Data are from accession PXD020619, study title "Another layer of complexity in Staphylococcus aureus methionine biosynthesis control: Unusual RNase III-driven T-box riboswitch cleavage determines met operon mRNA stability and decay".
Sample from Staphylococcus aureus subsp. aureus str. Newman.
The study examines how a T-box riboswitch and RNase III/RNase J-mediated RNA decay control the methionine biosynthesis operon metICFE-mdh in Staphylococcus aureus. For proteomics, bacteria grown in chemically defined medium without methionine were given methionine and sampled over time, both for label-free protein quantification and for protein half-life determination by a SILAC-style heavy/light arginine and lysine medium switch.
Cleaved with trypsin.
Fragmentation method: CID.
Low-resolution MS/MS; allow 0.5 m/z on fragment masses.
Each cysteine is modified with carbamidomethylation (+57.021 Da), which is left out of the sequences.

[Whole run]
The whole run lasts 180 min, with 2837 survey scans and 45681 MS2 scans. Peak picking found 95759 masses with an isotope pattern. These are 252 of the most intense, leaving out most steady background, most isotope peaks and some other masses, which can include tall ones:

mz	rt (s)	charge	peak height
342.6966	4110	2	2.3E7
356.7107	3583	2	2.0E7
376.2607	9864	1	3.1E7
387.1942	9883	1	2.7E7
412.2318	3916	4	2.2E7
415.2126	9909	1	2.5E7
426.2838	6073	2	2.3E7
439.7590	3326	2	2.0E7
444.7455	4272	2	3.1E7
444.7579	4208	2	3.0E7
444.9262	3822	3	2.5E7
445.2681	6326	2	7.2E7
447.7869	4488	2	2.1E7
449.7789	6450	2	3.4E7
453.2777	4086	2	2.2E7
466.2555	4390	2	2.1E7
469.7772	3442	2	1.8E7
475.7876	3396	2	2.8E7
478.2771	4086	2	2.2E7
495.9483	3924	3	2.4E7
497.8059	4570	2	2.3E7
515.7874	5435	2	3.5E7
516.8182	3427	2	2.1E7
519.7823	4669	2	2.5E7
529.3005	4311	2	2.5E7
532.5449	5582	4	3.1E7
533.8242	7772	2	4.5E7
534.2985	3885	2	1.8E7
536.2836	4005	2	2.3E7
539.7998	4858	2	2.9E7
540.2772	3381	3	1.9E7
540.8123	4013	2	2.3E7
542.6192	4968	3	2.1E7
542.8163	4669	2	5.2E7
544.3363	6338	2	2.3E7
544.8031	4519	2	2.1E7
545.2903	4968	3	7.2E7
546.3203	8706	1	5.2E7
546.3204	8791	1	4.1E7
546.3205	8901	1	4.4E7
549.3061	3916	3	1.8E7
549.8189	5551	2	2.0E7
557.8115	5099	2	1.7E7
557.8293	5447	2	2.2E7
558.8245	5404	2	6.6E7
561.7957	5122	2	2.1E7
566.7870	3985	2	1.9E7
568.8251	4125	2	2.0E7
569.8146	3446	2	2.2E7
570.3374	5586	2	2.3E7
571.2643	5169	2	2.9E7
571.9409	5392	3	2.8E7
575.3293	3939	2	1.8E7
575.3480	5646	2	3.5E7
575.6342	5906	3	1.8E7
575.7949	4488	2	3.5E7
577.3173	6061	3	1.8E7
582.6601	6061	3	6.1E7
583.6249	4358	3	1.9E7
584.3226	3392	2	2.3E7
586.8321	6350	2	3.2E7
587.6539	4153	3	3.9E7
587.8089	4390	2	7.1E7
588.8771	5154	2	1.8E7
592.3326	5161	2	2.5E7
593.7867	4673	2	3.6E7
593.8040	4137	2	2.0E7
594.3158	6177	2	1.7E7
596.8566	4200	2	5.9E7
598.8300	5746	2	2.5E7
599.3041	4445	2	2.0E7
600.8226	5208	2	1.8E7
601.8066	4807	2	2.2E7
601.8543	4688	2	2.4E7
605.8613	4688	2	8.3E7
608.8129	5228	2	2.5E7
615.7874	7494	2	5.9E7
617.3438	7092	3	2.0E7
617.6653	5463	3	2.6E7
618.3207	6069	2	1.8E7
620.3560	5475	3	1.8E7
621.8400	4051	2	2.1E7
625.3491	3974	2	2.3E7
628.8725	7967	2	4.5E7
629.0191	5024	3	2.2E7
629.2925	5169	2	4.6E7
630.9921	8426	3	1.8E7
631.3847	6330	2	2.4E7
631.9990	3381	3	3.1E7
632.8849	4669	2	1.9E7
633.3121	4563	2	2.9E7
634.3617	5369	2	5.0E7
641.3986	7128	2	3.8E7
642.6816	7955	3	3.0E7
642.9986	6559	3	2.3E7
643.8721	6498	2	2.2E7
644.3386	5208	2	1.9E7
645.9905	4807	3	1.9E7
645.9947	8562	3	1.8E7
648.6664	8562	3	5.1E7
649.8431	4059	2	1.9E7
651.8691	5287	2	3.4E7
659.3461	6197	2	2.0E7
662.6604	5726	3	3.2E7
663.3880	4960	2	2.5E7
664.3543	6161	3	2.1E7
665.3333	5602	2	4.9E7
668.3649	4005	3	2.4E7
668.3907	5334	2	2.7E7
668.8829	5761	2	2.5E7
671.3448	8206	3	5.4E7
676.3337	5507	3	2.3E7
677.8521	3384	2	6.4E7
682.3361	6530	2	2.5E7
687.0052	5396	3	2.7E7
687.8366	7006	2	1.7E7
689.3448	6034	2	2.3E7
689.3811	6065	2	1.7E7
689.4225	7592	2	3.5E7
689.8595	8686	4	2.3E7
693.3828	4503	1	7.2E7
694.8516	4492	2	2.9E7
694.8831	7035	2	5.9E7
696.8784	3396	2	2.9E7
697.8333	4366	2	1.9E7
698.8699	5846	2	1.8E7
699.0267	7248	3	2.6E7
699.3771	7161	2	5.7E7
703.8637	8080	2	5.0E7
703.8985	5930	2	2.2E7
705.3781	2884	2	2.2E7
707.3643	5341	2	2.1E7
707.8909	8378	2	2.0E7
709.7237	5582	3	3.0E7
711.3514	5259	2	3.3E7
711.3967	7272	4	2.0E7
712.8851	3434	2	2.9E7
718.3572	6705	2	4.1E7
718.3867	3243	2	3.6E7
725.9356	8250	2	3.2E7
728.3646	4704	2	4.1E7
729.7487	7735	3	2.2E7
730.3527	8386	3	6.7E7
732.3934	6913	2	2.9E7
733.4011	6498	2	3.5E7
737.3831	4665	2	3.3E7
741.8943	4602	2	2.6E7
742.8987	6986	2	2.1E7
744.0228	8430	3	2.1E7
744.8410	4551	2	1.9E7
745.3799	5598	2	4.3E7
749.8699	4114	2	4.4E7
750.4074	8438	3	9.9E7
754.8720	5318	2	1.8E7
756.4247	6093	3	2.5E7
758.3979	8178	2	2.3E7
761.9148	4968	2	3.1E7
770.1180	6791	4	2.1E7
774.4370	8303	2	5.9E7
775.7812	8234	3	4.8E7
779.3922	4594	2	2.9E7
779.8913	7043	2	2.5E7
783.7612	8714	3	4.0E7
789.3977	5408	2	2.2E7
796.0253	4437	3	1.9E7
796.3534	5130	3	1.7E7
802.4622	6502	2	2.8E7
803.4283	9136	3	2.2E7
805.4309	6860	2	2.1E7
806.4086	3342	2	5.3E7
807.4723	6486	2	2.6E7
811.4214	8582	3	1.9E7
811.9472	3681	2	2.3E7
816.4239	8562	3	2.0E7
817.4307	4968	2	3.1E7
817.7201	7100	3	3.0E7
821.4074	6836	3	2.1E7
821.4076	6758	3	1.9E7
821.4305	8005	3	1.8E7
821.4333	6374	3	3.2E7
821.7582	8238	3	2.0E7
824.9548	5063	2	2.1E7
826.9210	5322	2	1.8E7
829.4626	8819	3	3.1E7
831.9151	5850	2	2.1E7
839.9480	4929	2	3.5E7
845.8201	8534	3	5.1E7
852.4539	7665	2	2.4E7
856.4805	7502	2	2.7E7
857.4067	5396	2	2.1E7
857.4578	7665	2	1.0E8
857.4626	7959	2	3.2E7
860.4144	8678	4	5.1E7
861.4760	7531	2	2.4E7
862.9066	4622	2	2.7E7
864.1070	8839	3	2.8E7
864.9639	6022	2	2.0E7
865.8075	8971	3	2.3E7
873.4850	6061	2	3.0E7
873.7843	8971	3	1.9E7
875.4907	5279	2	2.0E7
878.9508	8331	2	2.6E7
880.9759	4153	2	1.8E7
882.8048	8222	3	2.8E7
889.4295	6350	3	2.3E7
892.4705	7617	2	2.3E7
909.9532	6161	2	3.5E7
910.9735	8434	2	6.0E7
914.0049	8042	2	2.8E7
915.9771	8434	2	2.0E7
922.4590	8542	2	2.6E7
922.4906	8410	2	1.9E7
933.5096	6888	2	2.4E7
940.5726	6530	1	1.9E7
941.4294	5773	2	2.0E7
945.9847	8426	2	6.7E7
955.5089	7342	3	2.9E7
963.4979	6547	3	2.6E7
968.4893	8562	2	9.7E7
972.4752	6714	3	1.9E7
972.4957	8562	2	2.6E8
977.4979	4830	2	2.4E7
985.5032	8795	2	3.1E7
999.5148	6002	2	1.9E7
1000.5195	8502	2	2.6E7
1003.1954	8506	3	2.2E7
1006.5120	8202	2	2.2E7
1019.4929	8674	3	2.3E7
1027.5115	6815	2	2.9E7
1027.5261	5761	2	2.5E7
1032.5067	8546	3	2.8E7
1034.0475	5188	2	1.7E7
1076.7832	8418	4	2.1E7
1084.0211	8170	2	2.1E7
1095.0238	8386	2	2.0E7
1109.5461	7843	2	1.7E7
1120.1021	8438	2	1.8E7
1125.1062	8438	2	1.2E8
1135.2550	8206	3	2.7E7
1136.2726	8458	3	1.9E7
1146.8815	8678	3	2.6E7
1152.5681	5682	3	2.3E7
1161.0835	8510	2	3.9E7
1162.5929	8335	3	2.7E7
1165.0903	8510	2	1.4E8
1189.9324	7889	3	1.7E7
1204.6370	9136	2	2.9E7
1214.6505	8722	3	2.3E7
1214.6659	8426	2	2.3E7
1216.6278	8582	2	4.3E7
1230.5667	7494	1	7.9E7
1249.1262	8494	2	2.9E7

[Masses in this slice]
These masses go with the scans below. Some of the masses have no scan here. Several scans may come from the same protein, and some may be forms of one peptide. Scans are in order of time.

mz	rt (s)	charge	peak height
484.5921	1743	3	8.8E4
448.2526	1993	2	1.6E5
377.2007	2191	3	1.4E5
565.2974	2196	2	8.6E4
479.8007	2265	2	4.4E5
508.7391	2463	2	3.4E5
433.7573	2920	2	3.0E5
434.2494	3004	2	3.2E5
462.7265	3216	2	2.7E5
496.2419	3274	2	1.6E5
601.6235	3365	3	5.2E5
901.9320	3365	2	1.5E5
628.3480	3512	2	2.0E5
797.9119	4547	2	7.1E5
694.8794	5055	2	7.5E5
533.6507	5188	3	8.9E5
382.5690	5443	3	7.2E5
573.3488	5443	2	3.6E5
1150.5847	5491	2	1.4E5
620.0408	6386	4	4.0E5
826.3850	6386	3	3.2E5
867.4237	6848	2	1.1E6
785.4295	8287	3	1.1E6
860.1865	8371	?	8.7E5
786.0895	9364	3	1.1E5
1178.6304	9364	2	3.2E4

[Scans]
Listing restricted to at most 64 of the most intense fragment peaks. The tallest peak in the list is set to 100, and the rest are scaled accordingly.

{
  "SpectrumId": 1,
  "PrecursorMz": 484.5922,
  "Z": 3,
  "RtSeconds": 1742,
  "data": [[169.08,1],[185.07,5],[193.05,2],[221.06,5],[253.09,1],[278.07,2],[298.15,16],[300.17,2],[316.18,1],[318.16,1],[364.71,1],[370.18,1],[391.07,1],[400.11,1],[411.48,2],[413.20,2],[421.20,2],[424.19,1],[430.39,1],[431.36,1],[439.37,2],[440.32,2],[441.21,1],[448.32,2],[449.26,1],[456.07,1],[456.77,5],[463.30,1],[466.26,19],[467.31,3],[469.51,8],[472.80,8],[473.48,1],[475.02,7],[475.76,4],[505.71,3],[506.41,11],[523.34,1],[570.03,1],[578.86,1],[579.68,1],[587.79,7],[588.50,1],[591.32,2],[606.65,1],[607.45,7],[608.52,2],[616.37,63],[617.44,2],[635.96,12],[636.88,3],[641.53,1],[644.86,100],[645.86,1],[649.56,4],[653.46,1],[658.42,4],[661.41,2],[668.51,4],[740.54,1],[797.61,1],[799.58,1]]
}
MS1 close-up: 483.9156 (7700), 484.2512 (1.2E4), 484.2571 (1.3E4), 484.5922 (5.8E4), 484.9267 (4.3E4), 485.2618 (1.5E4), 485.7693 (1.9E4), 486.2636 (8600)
Peak annotations:
  456.77 y8++
  506.41 y9++
  587.79 y10++
  616.37 y11++
  644.86 y12++
  221.06 b2
  649.56 b12++
  607.45 y11-H2O++
  635.96 y12-H2O++
  413.20 a4
Best candidate: YGGYVLAHNK[+8.0142]GEK[+8.0142] (prob. 99%)
From: Phosphoglucosamine mutase (glmM, A6QJ02)

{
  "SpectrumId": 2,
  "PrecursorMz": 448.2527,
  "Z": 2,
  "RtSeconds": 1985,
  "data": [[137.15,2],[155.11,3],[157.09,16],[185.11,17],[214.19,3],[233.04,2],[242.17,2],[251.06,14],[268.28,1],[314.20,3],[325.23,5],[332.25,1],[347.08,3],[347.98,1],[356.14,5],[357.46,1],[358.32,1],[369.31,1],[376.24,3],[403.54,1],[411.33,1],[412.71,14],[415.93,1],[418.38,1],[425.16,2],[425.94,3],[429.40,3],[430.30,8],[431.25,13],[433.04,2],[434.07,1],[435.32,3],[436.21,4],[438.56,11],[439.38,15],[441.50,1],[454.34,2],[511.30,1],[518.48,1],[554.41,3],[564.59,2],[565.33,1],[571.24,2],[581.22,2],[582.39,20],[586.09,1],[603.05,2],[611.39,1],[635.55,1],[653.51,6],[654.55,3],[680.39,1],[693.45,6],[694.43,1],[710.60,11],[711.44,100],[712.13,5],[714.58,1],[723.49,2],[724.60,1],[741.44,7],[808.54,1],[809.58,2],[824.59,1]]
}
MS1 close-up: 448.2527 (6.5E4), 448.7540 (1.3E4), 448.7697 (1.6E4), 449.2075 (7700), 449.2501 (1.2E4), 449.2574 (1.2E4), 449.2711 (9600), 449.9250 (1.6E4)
Peak annotations:
  155.11 y1
  325.23 y3
  582.39 y5
  711.44 y6
  356.14 y6++
  412.71 y7++
  185.11 b2
  314.20 b3
  571.24 b5
  741.44 b7
  436.21 y4-H2O
  693.45 y6-H2O
  425.16 b4-NH3
  554.41 b5-NH3
  157.09 a2
  439.38 p-H2O++
  694.43 y6-H2O iso1
Best candidate: ALEQEGIK[+8.0142] (prob. 99%)
From: Phosphoglucosamine mutase (glmM, A6QJ02)

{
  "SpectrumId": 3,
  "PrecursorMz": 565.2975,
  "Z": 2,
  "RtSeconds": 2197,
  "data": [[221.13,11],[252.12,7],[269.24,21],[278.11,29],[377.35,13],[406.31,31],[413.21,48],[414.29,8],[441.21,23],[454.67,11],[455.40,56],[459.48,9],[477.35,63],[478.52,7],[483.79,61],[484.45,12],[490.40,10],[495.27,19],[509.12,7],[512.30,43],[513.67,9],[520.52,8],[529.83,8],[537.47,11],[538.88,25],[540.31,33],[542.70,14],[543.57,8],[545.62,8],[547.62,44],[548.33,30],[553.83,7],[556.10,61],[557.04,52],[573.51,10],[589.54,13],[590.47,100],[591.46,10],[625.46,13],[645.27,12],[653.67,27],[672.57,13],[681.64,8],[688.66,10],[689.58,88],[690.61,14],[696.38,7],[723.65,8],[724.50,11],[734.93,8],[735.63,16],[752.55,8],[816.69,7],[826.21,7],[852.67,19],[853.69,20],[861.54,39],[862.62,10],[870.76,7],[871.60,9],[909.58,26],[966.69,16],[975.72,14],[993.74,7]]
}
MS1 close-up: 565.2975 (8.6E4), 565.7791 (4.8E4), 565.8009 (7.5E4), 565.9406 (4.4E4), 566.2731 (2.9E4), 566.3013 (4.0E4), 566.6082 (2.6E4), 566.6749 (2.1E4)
Compared with scan 1, the neutral mass is about 322.17 Da lighter. Shared peaks include scan 1's b2. Shifted by that mass, divided by the ion's charge: that scan's y11++ to 455.40 (y8++ here), y12++ to 483.79 (y9++ here).
Peak annotations:
  269.24 y2
  406.31 y3
  477.35 y4
  590.47 y5
  689.58 y6
  852.67 y7
  909.58 y8
  455.40 y8++
  966.69 y9
  483.79 y9++
  221.13 b2
  278.11 b3
  441.21 b4
  540.31 b5
  724.50 b7
  861.54 b8
  252.12 y2-NH3
  625.46 a6
  696.38 a7
  556.10 p-H2O++
  478.52 y4 iso1
  591.46 y5 iso1
  690.61 y6 iso1
  862.62 b8 iso1
Best candidate: YGGYVLAHNK[+8.0142] (prob. 99%)
From: Phosphoglucosamine mutase (glmM, A6QJ02)

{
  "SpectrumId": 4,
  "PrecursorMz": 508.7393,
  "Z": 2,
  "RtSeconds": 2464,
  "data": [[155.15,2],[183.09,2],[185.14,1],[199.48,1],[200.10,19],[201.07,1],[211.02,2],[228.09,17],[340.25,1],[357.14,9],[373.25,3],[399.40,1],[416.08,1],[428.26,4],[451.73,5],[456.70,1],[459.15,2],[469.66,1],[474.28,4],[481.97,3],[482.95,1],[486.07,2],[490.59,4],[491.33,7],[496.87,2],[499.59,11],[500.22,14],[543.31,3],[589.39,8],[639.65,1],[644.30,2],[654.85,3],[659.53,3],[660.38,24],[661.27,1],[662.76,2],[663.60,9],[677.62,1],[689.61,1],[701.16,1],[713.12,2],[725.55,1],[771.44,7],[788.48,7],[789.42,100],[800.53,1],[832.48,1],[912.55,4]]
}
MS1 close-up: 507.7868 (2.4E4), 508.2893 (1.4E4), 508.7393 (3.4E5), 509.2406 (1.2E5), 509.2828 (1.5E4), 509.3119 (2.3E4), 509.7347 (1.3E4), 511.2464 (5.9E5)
Peak annotations:
  185.14 y1
  373.25 y3
  474.28 y4
  589.39 y5
  660.38 y6
  789.42 y7
  451.73 y8++
  228.09 b2
  357.14 b3
  428.26 b4
  543.31 b5
  644.30 b6
  771.44 y7-H2O
  200.10 a2
  499.59 p-H2O++
  661.27 y6 iso1
Best candidate: NIEADTGMR[+10.0083] (prob. 99%)
From: Flotillin-like protein FloA (floA, A6QHB6)

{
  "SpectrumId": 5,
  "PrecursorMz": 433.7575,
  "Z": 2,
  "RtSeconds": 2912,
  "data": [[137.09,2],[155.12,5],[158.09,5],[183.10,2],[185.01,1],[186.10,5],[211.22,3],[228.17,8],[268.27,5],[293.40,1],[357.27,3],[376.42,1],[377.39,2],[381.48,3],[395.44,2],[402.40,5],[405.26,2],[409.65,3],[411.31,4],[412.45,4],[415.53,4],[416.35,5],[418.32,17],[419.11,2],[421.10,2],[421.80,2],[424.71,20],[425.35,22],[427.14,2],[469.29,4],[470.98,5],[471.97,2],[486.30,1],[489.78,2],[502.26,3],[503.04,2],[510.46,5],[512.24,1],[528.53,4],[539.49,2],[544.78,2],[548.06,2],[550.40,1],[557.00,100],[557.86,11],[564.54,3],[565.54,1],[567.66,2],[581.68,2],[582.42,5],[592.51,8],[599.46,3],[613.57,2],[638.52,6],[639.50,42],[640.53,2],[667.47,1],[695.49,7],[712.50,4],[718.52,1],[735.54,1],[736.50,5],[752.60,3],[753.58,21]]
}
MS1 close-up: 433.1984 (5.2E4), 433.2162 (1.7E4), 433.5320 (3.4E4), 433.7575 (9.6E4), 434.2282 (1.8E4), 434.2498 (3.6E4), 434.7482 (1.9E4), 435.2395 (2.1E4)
Peak annotations:
  268.27 y2
  381.48 y3
  510.46 y4
  639.50 y5
  753.58 y6
  228.17 b2
  357.27 b3
  599.46 b5
  712.50 b6
  736.50 y6-NH3
  211.22 b2-NH3
  469.29 b4-NH3
  582.42 b5-NH3
  695.49 b6-NH3
  424.71 p-H2O++
  640.53 y5 iso1
Best candidate: LNEEIIK[+8.0142] (prob. 99%)
From: HPr kinase/phosphorylase (hprK, A6QF68)

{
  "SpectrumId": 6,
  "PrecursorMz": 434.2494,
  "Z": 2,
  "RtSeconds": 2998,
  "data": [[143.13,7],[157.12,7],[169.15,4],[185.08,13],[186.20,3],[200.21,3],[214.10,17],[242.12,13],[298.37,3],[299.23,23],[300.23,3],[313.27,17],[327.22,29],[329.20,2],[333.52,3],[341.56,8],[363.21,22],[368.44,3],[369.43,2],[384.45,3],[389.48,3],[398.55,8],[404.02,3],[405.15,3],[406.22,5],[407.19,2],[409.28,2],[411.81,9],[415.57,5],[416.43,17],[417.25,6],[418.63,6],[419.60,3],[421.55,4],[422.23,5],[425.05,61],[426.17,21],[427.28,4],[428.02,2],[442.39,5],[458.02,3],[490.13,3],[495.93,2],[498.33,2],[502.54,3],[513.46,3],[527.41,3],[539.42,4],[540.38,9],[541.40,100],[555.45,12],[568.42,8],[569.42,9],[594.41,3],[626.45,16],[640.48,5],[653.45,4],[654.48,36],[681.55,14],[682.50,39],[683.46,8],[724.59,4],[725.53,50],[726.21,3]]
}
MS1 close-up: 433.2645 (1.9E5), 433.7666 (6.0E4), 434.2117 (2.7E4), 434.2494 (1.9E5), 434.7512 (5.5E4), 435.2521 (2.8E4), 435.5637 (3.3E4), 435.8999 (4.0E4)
Peak annotations:
  185.08 y1
  242.12 y2
  313.27 y3
  541.40 y5
  654.48 y6
  725.53 y7
  363.21 y7++
  143.13 b2
  214.10 b3
  327.22 b4
  442.39 b5
  555.45 b6
  626.45 b7
  683.46 b8
  409.28 y4-NH3
  527.41 a6
  425.05 p-H2O++
Best candidate: AAAIDLAGR[+10.0083] (prob. 99%)
From: Flotillin-like protein FloA (floA, A6QHB6)

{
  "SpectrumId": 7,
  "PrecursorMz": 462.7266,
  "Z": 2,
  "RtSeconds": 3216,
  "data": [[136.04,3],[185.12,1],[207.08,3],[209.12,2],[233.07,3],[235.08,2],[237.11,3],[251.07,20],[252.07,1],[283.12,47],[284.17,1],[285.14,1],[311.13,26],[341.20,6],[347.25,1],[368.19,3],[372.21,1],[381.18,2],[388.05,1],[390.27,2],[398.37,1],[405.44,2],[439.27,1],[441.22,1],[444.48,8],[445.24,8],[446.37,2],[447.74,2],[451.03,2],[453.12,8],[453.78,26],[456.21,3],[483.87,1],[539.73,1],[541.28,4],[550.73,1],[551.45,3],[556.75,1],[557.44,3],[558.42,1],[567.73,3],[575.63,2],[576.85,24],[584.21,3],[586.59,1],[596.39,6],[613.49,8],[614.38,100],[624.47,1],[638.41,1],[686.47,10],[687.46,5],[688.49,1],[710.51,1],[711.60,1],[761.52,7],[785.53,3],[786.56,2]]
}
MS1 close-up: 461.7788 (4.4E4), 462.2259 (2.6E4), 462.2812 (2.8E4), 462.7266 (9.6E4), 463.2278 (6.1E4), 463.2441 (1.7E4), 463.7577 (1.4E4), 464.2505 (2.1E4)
Peak annotations:
  341.20 y3
  456.21 y4
  614.38 y6
  761.52 y7
  311.13 b2
  368.19 b3
  584.21 b5
  596.39 y6-H2O
  283.12 a2
  453.78 p-H2O++
Best candidate: YFGTDGVR[+10.0083] (prob. 99%)
From: Phosphoglucosamine mutase (glmM, A6QJ02)

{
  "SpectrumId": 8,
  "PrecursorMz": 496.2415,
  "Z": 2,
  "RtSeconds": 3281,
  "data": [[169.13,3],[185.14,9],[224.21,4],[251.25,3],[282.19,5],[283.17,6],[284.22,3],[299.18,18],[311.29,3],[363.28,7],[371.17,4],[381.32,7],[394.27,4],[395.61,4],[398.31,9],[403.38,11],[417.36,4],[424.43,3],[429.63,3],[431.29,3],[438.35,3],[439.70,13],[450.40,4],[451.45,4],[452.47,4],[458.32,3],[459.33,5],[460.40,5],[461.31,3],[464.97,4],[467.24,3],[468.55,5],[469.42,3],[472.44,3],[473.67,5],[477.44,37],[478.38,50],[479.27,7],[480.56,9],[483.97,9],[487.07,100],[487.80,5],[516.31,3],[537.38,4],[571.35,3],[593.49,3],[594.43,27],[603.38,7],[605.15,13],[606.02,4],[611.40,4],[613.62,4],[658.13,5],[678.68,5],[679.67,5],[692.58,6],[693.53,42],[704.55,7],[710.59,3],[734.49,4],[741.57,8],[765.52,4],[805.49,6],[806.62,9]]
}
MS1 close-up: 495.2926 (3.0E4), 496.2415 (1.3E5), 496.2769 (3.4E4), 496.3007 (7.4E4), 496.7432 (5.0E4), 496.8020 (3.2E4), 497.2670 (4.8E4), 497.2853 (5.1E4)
Peak annotations:
  185.14 y1
  516.31 y4
  603.38 y5
  704.55 y6
  805.49 y7
  169.13 b2-H2O
  371.17 b4-H2O
  458.32 b5-H2O
  571.35 b6-H2O
  403.38 y3 or y7++
  487.07 p-H2O++
Best candidate: DATTSLMSR[+10.0083] (prob. 85%)
From: HPr kinase/phosphorylase (hprK, A6QF68)

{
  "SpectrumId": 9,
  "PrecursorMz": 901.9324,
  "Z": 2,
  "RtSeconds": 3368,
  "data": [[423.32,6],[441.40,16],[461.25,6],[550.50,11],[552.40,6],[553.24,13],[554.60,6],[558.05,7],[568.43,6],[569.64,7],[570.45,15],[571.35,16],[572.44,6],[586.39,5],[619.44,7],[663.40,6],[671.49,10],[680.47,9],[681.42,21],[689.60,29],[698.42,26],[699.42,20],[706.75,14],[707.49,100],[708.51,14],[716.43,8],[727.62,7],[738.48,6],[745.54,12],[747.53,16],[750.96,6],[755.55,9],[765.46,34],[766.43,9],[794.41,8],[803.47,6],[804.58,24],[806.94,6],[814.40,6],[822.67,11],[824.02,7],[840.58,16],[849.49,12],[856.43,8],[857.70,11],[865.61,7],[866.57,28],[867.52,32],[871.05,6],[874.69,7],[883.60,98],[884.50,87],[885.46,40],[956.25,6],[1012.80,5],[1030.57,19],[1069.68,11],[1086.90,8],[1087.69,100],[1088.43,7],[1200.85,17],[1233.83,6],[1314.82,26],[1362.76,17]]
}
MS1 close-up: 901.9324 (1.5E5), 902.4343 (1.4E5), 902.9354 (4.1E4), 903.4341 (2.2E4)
Peak annotations:
  441.40 y4
  570.45 y5
  707.49 y6
  804.58 y7
  1030.57 y9
  1087.69 y10
  1200.85 y11
  1314.82 y12
  750.96 y13++
  716.43 b7
  1233.83 b12
  1362.76 b13
  423.32 y4-H2O
  552.40 y5-H2O
  883.60 y8-H2O
  1069.68 y10-H2O
  586.39 b6-NH3
  698.42 b7-H2O
  755.55 b8-H2O
  745.54 a8
  708.51 y6 iso1
Best candidate: GTGSWNLGEPPHEGTQK[+8.0142] (prob. 99%)
From: Low molecular weight protein-tyrosine-phosphatase PtpA (ptpA, A0A0H3K9F2)

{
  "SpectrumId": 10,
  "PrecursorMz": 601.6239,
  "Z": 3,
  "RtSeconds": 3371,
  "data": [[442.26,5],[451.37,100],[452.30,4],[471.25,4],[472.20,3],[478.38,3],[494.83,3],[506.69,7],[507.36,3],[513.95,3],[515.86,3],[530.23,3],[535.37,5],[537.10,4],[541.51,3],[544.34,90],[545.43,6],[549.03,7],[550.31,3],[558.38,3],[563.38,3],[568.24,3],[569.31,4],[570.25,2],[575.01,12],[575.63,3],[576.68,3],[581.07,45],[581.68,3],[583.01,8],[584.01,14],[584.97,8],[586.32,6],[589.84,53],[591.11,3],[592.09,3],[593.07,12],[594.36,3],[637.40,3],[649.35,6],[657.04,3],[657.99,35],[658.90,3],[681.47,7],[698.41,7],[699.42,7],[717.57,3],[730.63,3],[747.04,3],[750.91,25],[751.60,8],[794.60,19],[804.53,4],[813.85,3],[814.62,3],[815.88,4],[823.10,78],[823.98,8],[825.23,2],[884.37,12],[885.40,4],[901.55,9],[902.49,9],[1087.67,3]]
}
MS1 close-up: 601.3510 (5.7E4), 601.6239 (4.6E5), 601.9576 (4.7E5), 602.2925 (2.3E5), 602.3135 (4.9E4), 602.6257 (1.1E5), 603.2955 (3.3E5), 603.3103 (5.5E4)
The same neutral mass as scan 9, at another charge and at about the same time. Recurring here: scan 9's y7, y10 and y13++.
Peak annotations:
  804.53 y7
  901.55 y8
  451.37 y8++
  1087.67 y10
  544.34 y10++
  657.99 y12++
  750.91 y13++
  794.60 y14++
  823.10 y15++
  583.01 y16+++
  884.37 b9-H2O or y8-NH3
Best candidate: GTGSWNLGEPPHEGTQK[+8.0142] (prob. 99%)
From: Low molecular weight protein-tyrosine-phosphatase PtpA (ptpA, A0A0H3K9F2)

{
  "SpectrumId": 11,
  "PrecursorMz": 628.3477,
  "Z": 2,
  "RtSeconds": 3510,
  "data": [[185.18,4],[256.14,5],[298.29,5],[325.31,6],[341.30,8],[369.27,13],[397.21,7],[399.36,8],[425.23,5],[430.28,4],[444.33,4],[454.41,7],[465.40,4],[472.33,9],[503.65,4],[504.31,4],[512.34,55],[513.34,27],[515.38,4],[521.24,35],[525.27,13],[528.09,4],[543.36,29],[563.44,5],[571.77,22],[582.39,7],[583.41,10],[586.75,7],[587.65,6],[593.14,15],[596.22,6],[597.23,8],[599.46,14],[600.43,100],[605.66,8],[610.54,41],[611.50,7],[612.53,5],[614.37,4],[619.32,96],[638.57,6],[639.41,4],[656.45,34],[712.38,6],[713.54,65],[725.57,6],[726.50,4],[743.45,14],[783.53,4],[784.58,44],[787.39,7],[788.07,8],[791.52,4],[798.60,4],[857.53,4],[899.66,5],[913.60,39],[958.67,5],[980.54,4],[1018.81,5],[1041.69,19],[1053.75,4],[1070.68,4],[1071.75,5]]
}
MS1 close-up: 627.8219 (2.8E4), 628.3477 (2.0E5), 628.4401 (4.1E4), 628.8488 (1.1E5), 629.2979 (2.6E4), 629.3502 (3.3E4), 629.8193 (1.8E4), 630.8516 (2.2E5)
Peak annotations:
  185.18 y1
  298.29 y2
  399.36 y3
  513.34 y4
  600.43 y5
  713.54 y6
  784.58 y7
  913.60 y8
  1041.69 y9
  521.24 y9++
  571.77 y10++
  472.33 b4
  543.36 b5
  656.45 b6
  743.45 b7
  857.53 b8
  958.67 b9
  1071.75 b10
  582.39 y5-H2O
  583.41 y5-NH3
  512.34 y9-H2O++
  325.31 b3-H2O
  454.41 b4-H2O
  525.27 b5-H2O
  725.57 b7-H2O
  444.33 a4
  515.38 a5
  619.32 p-H2O++
Best candidate: ITQEAISNTLR[+10.0083] (prob. 99%)
From: Sensor protein VraS (vraS, Q7A2Q0)

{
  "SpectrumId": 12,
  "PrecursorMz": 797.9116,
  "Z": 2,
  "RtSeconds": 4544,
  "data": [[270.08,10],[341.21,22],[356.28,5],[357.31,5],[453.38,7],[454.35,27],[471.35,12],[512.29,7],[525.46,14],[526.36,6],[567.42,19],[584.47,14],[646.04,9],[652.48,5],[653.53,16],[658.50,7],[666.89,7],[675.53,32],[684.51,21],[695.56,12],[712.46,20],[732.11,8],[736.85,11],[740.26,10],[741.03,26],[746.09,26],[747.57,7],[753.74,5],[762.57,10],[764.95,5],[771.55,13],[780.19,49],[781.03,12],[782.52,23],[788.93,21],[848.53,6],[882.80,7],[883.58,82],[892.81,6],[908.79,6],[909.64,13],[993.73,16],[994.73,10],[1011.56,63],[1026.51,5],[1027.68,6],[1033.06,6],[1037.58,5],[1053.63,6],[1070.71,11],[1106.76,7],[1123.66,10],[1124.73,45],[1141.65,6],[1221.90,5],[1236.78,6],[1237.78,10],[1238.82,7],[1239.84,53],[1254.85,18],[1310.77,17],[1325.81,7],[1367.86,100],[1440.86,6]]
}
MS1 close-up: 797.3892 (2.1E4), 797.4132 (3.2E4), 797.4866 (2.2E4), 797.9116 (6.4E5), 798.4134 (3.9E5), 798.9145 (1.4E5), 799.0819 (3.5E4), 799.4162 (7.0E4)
Peak annotations:
  341.21 y3
  525.46 y5
  653.53 y6
  782.52 y7
  883.58 y8
  1011.56 y9
  1124.73 y10
  1239.84 y11
  1310.77 y12
  1367.86 y13
  741.03 y14++
  356.28 b4
  471.35 b5
  584.47 b6
  712.46 b7
  1070.71 b10
  1141.65 b11
  1254.85 b12
  1325.81 b13
  1440.86 b14
  1106.76 y10-H2O
  675.53 y13-H2O++
  732.11 y14-H2O++
  453.38 b5-H2O
  567.42 b6-NH3
  1053.63 b10-NH3
  1123.66 b11-H2O
  1236.78 b12-H2O
  1237.78 b12-NH3
  454.35 y4 or b5-NH3
  684.51 y13++ or a7
  788.93 p-H2O++
  526.36 y5 iso1
  1238.82 b12-NH3 iso1
Best candidate: NIGADLQTEQALADK[+8.0142] (prob. 99%)
From: Flotillin-like protein FloA (floA, A6QHB6)

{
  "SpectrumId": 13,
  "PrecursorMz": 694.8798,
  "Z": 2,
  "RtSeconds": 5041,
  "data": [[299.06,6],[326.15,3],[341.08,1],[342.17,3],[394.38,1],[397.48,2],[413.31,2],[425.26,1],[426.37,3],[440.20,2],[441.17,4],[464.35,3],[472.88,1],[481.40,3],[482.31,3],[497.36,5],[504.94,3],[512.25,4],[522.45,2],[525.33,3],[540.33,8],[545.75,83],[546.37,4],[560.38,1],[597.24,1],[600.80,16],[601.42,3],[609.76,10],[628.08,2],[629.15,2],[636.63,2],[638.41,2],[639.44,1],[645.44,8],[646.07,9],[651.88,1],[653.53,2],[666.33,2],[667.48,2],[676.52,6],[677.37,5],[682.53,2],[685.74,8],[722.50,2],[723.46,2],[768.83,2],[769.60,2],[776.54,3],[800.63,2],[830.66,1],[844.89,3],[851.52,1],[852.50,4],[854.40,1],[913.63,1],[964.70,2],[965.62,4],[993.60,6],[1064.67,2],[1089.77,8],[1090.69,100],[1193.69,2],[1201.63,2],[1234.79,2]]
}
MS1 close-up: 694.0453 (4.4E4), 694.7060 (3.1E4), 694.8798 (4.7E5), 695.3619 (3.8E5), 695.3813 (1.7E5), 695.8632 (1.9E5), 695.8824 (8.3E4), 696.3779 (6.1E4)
Peak annotations:
  426.37 y4
  525.33 y5
  993.60 y9
  497.36 y9++
  1090.69 y10
  545.75 y10++
  609.76 y11++
  1234.79 b12
  600.80 y11-H2O++
  1064.67 a10
  685.74 p-H2O++
Best candidate: GLQPPEELVEAAK[+8.0142] (prob. 99%)
From: HPr kinase/phosphorylase (hprK, A6QF68)

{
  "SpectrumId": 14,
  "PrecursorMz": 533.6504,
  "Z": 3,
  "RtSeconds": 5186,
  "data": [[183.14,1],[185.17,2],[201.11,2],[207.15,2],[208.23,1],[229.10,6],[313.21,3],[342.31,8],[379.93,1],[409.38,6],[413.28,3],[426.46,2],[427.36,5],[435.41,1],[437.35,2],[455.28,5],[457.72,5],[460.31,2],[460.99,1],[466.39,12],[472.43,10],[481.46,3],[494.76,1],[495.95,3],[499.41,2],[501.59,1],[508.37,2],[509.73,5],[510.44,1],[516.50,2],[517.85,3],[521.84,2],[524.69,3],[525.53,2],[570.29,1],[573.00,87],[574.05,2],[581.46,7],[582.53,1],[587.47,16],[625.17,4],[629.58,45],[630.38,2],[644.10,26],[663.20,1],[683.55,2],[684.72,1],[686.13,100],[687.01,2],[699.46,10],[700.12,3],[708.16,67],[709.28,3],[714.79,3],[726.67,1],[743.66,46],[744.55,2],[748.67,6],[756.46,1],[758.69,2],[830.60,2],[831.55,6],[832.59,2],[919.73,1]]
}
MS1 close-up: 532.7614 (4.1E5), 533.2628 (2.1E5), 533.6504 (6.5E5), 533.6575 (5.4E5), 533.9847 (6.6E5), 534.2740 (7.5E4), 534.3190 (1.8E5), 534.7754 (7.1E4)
Peak annotations:
  573.00 y11++
  629.58 y12++
  686.13 y13++
  457.72 y13+++
  743.66 y14++
  229.10 b2
  342.31 b3
  455.28 b4
  437.35 b4-H2O
Best candidate: LDLIAGEEGLSK[+8.0142]PIK[+8.0142] (prob. 99%)
From: HPr kinase/phosphorylase (hprK, A6QF68)

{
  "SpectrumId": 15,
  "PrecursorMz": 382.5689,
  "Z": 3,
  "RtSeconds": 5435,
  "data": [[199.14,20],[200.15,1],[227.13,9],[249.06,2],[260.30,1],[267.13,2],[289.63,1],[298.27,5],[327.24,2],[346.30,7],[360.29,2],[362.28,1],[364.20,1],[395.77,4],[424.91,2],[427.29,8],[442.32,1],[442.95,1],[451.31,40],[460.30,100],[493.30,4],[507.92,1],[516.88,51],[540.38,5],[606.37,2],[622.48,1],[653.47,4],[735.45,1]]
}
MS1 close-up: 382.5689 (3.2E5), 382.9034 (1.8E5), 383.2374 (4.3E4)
Peak annotations:
  298.27 y2
  427.29 y3
  540.38 y4
  653.47 y5
  327.24 y5++
  395.77 y6++
  460.30 y7++
  516.88 y8++
  227.13 b2
  493.30 b4
  606.37 b5
  451.31 y7-H2O++
  199.14 a2
Best candidate: LIEHLLEIR[+10.0083] (prob. 99%)
From: HPr kinase/phosphorylase (hprK, A6QF68)

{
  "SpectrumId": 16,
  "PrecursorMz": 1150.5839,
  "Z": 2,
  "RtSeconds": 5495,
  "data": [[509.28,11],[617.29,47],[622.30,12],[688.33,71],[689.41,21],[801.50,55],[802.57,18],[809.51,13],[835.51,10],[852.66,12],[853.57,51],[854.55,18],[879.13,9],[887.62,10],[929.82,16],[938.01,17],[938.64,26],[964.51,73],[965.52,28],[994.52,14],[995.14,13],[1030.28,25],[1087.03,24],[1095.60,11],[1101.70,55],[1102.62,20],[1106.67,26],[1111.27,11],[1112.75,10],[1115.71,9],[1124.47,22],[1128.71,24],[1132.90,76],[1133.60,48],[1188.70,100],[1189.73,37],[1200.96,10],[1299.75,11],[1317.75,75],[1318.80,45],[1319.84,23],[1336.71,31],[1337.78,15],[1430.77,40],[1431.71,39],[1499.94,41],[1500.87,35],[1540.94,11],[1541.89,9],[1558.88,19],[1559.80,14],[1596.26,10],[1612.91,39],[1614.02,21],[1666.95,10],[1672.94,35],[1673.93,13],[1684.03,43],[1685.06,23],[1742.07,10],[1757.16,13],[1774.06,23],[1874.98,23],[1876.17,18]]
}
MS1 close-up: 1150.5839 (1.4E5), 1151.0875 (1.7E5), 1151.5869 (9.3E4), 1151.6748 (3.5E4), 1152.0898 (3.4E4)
Peak annotations:
  617.29 y6
  688.33 y7
  801.50 y8
  964.51 y9
  1101.70 y10
  1188.70 y11
  1317.75 y12
  1430.77 y13
  1558.88 y14
  1672.94 y15
  1774.06 y16
  887.62 y16++
  1874.98 y17
  938.01 y17++
  994.52 y18++
  1030.28 y19++
  1087.03 y20++
  1112.75 b11
  1336.71 b13
  1499.94 b14
  1612.91 b15
  1684.03 b16
  1299.75 y12-H2O
  509.28 b6-H2O
  852.66 b9-H2O
  853.57 b9-NH3
  1095.60 b11-NH3
  1666.95 b16-NH3
  689.41 y7 iso1
  802.57 y8 iso1
  854.55 b9-NH3 iso1
  965.52 y9 iso1
  1102.62 y10 iso1
  1189.73 y11 iso1
  1318.80 y12 iso1
  1337.78 b13 iso1
  1431.71 y13 iso1
  1500.87 b14 iso1
  1559.80 y14 iso1
  1614.02 b15 iso1
  1673.93 y15 iso1
  1685.06 b16 iso1
  1876.17 y17 iso1
Best candidate: AGLALTTNQLESHYLAGGNVDR (prob. 99%)
From: Flotillin-like protein FloA (floA, A6QHB6)

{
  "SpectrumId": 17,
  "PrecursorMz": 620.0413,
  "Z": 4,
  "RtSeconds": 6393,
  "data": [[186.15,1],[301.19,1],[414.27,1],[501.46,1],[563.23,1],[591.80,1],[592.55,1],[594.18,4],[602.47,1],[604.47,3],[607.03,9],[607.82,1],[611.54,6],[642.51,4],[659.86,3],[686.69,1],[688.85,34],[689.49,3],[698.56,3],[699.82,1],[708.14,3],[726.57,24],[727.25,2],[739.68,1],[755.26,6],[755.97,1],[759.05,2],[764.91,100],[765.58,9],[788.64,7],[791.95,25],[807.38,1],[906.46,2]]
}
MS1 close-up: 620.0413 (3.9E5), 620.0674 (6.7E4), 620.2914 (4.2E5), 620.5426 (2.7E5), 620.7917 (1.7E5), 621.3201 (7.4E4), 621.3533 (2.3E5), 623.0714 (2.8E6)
Peak annotations:
  607.03 y10++
  642.51 y11++
  708.14 y12++
  659.86 y17+++
  688.85 y18+++
  726.57 y19+++
  764.91 y20+++
  788.64 y21+++
Best candidate: NADISR[+10.0083]PGLEMAGYFSHYASDR[+10.0083] (prob. 99%)
From: HPr kinase/phosphorylase (hprK, A6QF68)

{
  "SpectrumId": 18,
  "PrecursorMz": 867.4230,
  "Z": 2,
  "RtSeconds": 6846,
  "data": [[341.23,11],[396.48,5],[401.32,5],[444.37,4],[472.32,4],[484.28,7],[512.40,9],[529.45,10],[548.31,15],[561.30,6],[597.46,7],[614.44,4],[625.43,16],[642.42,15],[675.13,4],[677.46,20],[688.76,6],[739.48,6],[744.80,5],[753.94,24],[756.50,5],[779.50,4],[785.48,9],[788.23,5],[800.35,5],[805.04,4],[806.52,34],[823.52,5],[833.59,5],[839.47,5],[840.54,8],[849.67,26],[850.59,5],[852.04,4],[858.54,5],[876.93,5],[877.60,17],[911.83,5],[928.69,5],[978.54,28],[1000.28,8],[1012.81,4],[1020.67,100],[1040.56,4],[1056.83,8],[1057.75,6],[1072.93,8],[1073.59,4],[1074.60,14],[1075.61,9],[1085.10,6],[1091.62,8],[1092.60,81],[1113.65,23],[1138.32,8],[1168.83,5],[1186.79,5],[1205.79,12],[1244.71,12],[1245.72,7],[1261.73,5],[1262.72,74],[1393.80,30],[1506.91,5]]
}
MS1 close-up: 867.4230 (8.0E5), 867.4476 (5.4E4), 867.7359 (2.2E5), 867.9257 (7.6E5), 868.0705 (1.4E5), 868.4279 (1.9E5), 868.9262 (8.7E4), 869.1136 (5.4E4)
Peak annotations:
  401.32 y3
  548.31 y4
  677.46 y5
  806.52 y6
  877.60 y7
  978.54 y8
  1092.60 y9
  1205.79 y10
  1262.72 y11
  1393.80 y12
  1506.91 y13
  753.94 y13++
  341.23 b3
  472.32 b4
  529.45 b5
  642.42 b6
  756.50 b7
  928.69 b9
  1186.79 b11
  1074.60 y9-H2O
  1244.71 y11-H2O
  512.40 b5-NH3
  625.43 b6-NH3
  739.48 b7-NH3
  840.54 b8-NH3
  1040.56 b10-NH3
  1168.83 b11-H2O
  444.37 a4
  614.44 a6
  858.54 p-H2O++
Best candidate: LNIMGINTAEEFSER[+10.0083] (prob. 99%)
From: HPr kinase/phosphorylase (hprK, A6QF68)

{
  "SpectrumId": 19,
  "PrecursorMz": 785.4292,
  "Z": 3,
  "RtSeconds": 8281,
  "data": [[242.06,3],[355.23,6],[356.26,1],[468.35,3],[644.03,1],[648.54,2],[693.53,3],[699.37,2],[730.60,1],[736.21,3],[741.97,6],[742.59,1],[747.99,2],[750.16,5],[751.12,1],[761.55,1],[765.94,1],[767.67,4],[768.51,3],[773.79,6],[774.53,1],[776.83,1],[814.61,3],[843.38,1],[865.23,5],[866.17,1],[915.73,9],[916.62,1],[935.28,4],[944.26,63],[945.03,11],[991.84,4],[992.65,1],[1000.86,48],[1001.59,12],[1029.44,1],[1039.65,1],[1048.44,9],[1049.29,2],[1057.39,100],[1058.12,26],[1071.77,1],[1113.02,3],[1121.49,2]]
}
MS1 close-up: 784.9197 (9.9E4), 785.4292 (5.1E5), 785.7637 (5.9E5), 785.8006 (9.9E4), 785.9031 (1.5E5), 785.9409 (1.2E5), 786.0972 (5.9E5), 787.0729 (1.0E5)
Peak annotations:
  693.53 y11++
  750.16 y12++
  814.61 y13++
  865.23 y14++
  915.73 y15++
  944.26 y16++
  1000.86 y17++
  1057.39 y18++
  1121.49 y19++
  242.06 b2
  355.23 b3
  468.35 b4
  1048.44 y18-H2O++ or y18-NH3++
  356.26 b3 iso1
Best candidate: IQLLGTTELSFYNLLPDK[+8.0142]DR[+10.0083] (prob. 99%)
From: HPr kinase/phosphorylase (hprK, A6QF68)

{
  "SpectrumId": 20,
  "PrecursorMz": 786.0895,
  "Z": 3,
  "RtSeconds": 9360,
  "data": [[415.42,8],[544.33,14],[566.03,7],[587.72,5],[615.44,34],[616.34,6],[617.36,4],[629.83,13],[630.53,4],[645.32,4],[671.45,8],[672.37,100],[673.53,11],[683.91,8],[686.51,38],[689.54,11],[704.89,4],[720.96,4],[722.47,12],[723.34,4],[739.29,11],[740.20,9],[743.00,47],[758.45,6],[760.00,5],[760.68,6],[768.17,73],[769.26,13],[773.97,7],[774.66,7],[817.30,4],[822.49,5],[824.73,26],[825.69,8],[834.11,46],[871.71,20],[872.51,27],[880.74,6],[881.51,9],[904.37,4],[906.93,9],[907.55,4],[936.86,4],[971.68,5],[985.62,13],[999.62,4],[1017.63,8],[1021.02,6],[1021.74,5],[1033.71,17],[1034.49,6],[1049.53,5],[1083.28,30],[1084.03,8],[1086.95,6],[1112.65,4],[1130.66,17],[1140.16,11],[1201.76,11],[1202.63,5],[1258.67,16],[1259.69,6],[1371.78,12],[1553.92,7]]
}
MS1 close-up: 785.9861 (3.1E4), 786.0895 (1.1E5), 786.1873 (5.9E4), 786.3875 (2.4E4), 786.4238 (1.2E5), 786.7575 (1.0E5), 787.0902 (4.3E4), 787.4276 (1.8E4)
Peak annotations:
  415.42 y3
  544.33 y4
  615.44 y5
  672.37 y6
  872.51 y8
  985.62 y9
  617.36 b6
  904.37 b9
  1017.63 b10
  1130.66 b11
  566.03 b11++
  1201.76 b12
  1258.67 b13
  629.83 b13++
  1371.78 b14
  686.51 b14++
  743.00 b15++
  871.71 b18++
  906.93 b19++
  971.68 b20++
  1021.02 b21++
  999.62 b10-H2O
  1112.65 b11-H2O
  1553.92 b16-H2O
  834.11 b17-H2O++
  616.34 y5 iso1
  673.53 y6 iso1
  1202.63 b12 iso1
  1259.69 b13 iso1
Best candidate: VSGEMLESALIAGLISIGAEVMR[+10.0083] (prob. 99%)
From: Phosphoglucosamine mutase (glmM, A6QJ02)

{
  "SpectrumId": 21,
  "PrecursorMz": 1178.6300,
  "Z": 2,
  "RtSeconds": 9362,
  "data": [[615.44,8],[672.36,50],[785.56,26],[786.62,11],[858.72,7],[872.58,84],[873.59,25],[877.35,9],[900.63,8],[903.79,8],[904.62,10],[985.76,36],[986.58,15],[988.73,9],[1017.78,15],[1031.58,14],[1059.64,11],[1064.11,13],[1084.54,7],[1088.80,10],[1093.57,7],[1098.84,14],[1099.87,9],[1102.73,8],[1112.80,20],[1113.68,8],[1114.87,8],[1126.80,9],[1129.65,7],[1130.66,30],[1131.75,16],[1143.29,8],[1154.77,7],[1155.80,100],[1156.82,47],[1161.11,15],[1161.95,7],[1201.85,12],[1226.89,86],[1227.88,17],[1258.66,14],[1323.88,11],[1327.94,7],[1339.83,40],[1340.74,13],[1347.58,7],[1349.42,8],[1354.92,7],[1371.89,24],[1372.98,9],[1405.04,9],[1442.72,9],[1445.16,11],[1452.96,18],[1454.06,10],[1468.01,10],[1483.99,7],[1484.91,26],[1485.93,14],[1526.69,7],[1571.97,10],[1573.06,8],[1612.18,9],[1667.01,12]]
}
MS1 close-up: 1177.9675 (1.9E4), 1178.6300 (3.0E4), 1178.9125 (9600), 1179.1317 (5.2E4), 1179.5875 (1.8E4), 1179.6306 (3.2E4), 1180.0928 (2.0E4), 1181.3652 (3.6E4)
Same neutral mass as scan 20, in a different charge state and at about the same time. Recurring here: that scan's b11, b12, b13, b14, y5, y6, y8 and y9.
Peak annotations:
  615.44 y5
  672.36 y6
  785.56 y7
  872.58 y8
  985.76 y9
  1098.84 y10
  1155.80 y11
  1226.89 y12
  1339.83 y13
  1452.96 y14
  904.62 b9
  1017.78 b10
  1130.66 b11
  1201.85 b12
  1258.66 b13
  1371.89 b14
  1484.91 b15
  1571.97 b16
  1112.80 b11-H2O
  1667.01 b17-H2O
  1102.73 a11
  786.62 y7 iso1
  873.59 y8 iso1
  986.58 y9 iso1
  1099.87 y10 iso1
  1113.68 b11-H2O iso1
  1131.75 b11 iso1
  1156.82 y11 iso1
  1227.88 y12 iso1
  1340.74 y13 iso1
  1372.98 b14 iso1
  1454.06 y14 iso1
  1485.93 b15 iso1
  1573.06 b16 iso1
Best candidate: VSGEMLESALIAGLISIGAEVMR[+10.0083] (prob. 90%)
From: Phosphoglucosamine mutase (glmM, A6QJ02)

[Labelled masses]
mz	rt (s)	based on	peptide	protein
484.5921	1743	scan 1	YGGYVLAHNK[+8.0142]GEK[+8.0142]	glmM
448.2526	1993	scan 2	ALEQEGIK[+8.0142]	glmM
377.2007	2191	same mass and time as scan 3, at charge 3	YGGYVLAHNK[+8.0142]	glmM
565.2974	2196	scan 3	YGGYVLAHNK[+8.0142]	glmM
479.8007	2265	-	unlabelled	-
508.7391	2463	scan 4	NIEADTGMR[+10.0083]	floA
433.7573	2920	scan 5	LNEEIIK[+8.0142]	hprK
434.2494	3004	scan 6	AAAIDLAGR[+10.0083]	floA
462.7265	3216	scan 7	YFGTDGVR[+10.0083]	glmM
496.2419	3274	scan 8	DATTSLMSR[+10.0083]	hprK
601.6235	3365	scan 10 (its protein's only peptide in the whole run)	GTGSWNLGEPPHEGTQK[+8.0142]	ptpA (rests on one peptide)
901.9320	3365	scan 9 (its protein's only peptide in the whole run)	GTGSWNLGEPPHEGTQK[+8.0142]	ptpA (rests on one peptide)
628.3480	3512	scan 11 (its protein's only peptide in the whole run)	ITQEAISNTLR[+10.0083]	vraS (rests on one peptide)
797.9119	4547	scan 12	NIGADLQTEQALADK[+8.0142]	floA
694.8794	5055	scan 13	GLQPPEELVEAAK[+8.0142]	hprK
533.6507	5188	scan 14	LDLIAGEEGLSK[+8.0142]PIK[+8.0142]	hprK
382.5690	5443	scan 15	LIEHLLEIR[+10.0083]	hprK
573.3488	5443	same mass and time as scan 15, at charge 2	LIEHLLEIR[+10.0083]	hprK
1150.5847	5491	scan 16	AGLALTTNQLESHYLAGGNVDR	floA
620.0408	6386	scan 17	NADISR[+10.0083]PGLEMAGYFSHYASDR[+10.0083]	hprK
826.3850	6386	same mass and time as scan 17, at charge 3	NADISR[+10.0083]PGLEMAGYFSHYASDR[+10.0083]	hprK
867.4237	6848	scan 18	LNIMGINTAEEFSER[+10.0083]	hprK
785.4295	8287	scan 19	IQLLGTTELSFYNLLPDK[+8.0142]DR[+10.0083]	hprK
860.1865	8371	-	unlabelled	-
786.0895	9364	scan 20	VSGEMLESALIAGLISIGAEVMR[+10.0083]	glmM
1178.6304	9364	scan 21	VSGEMLESALIAGLISIGAEVMR[+10.0083]	glmM

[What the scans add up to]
- Scans 1, 2, 3, 7, 20 and 21: 5 peptides of Phosphoglucosamine mutase (glmM, A6QJ02). These scans cover residues 4-11, 29-41, 53-75 and 295-302 of its 451 residues.
- Scans 4, 6, 12 and 16: 4 peptides of Flotillin-like protein FloA (floA, A6QHB6). These scans cover residues 67-88, 108-116, 228-242 and 304-312 of its 329 residues.
- Scans 5, 8, 13, 14, 15, 17, 18 and 19: 8 peptides of HPr kinase/phosphorylase (hprK, A6QF68). These scans cover residues 13-69, 89-101, 112-120, 194-202 and 282-303 of its 310 residues.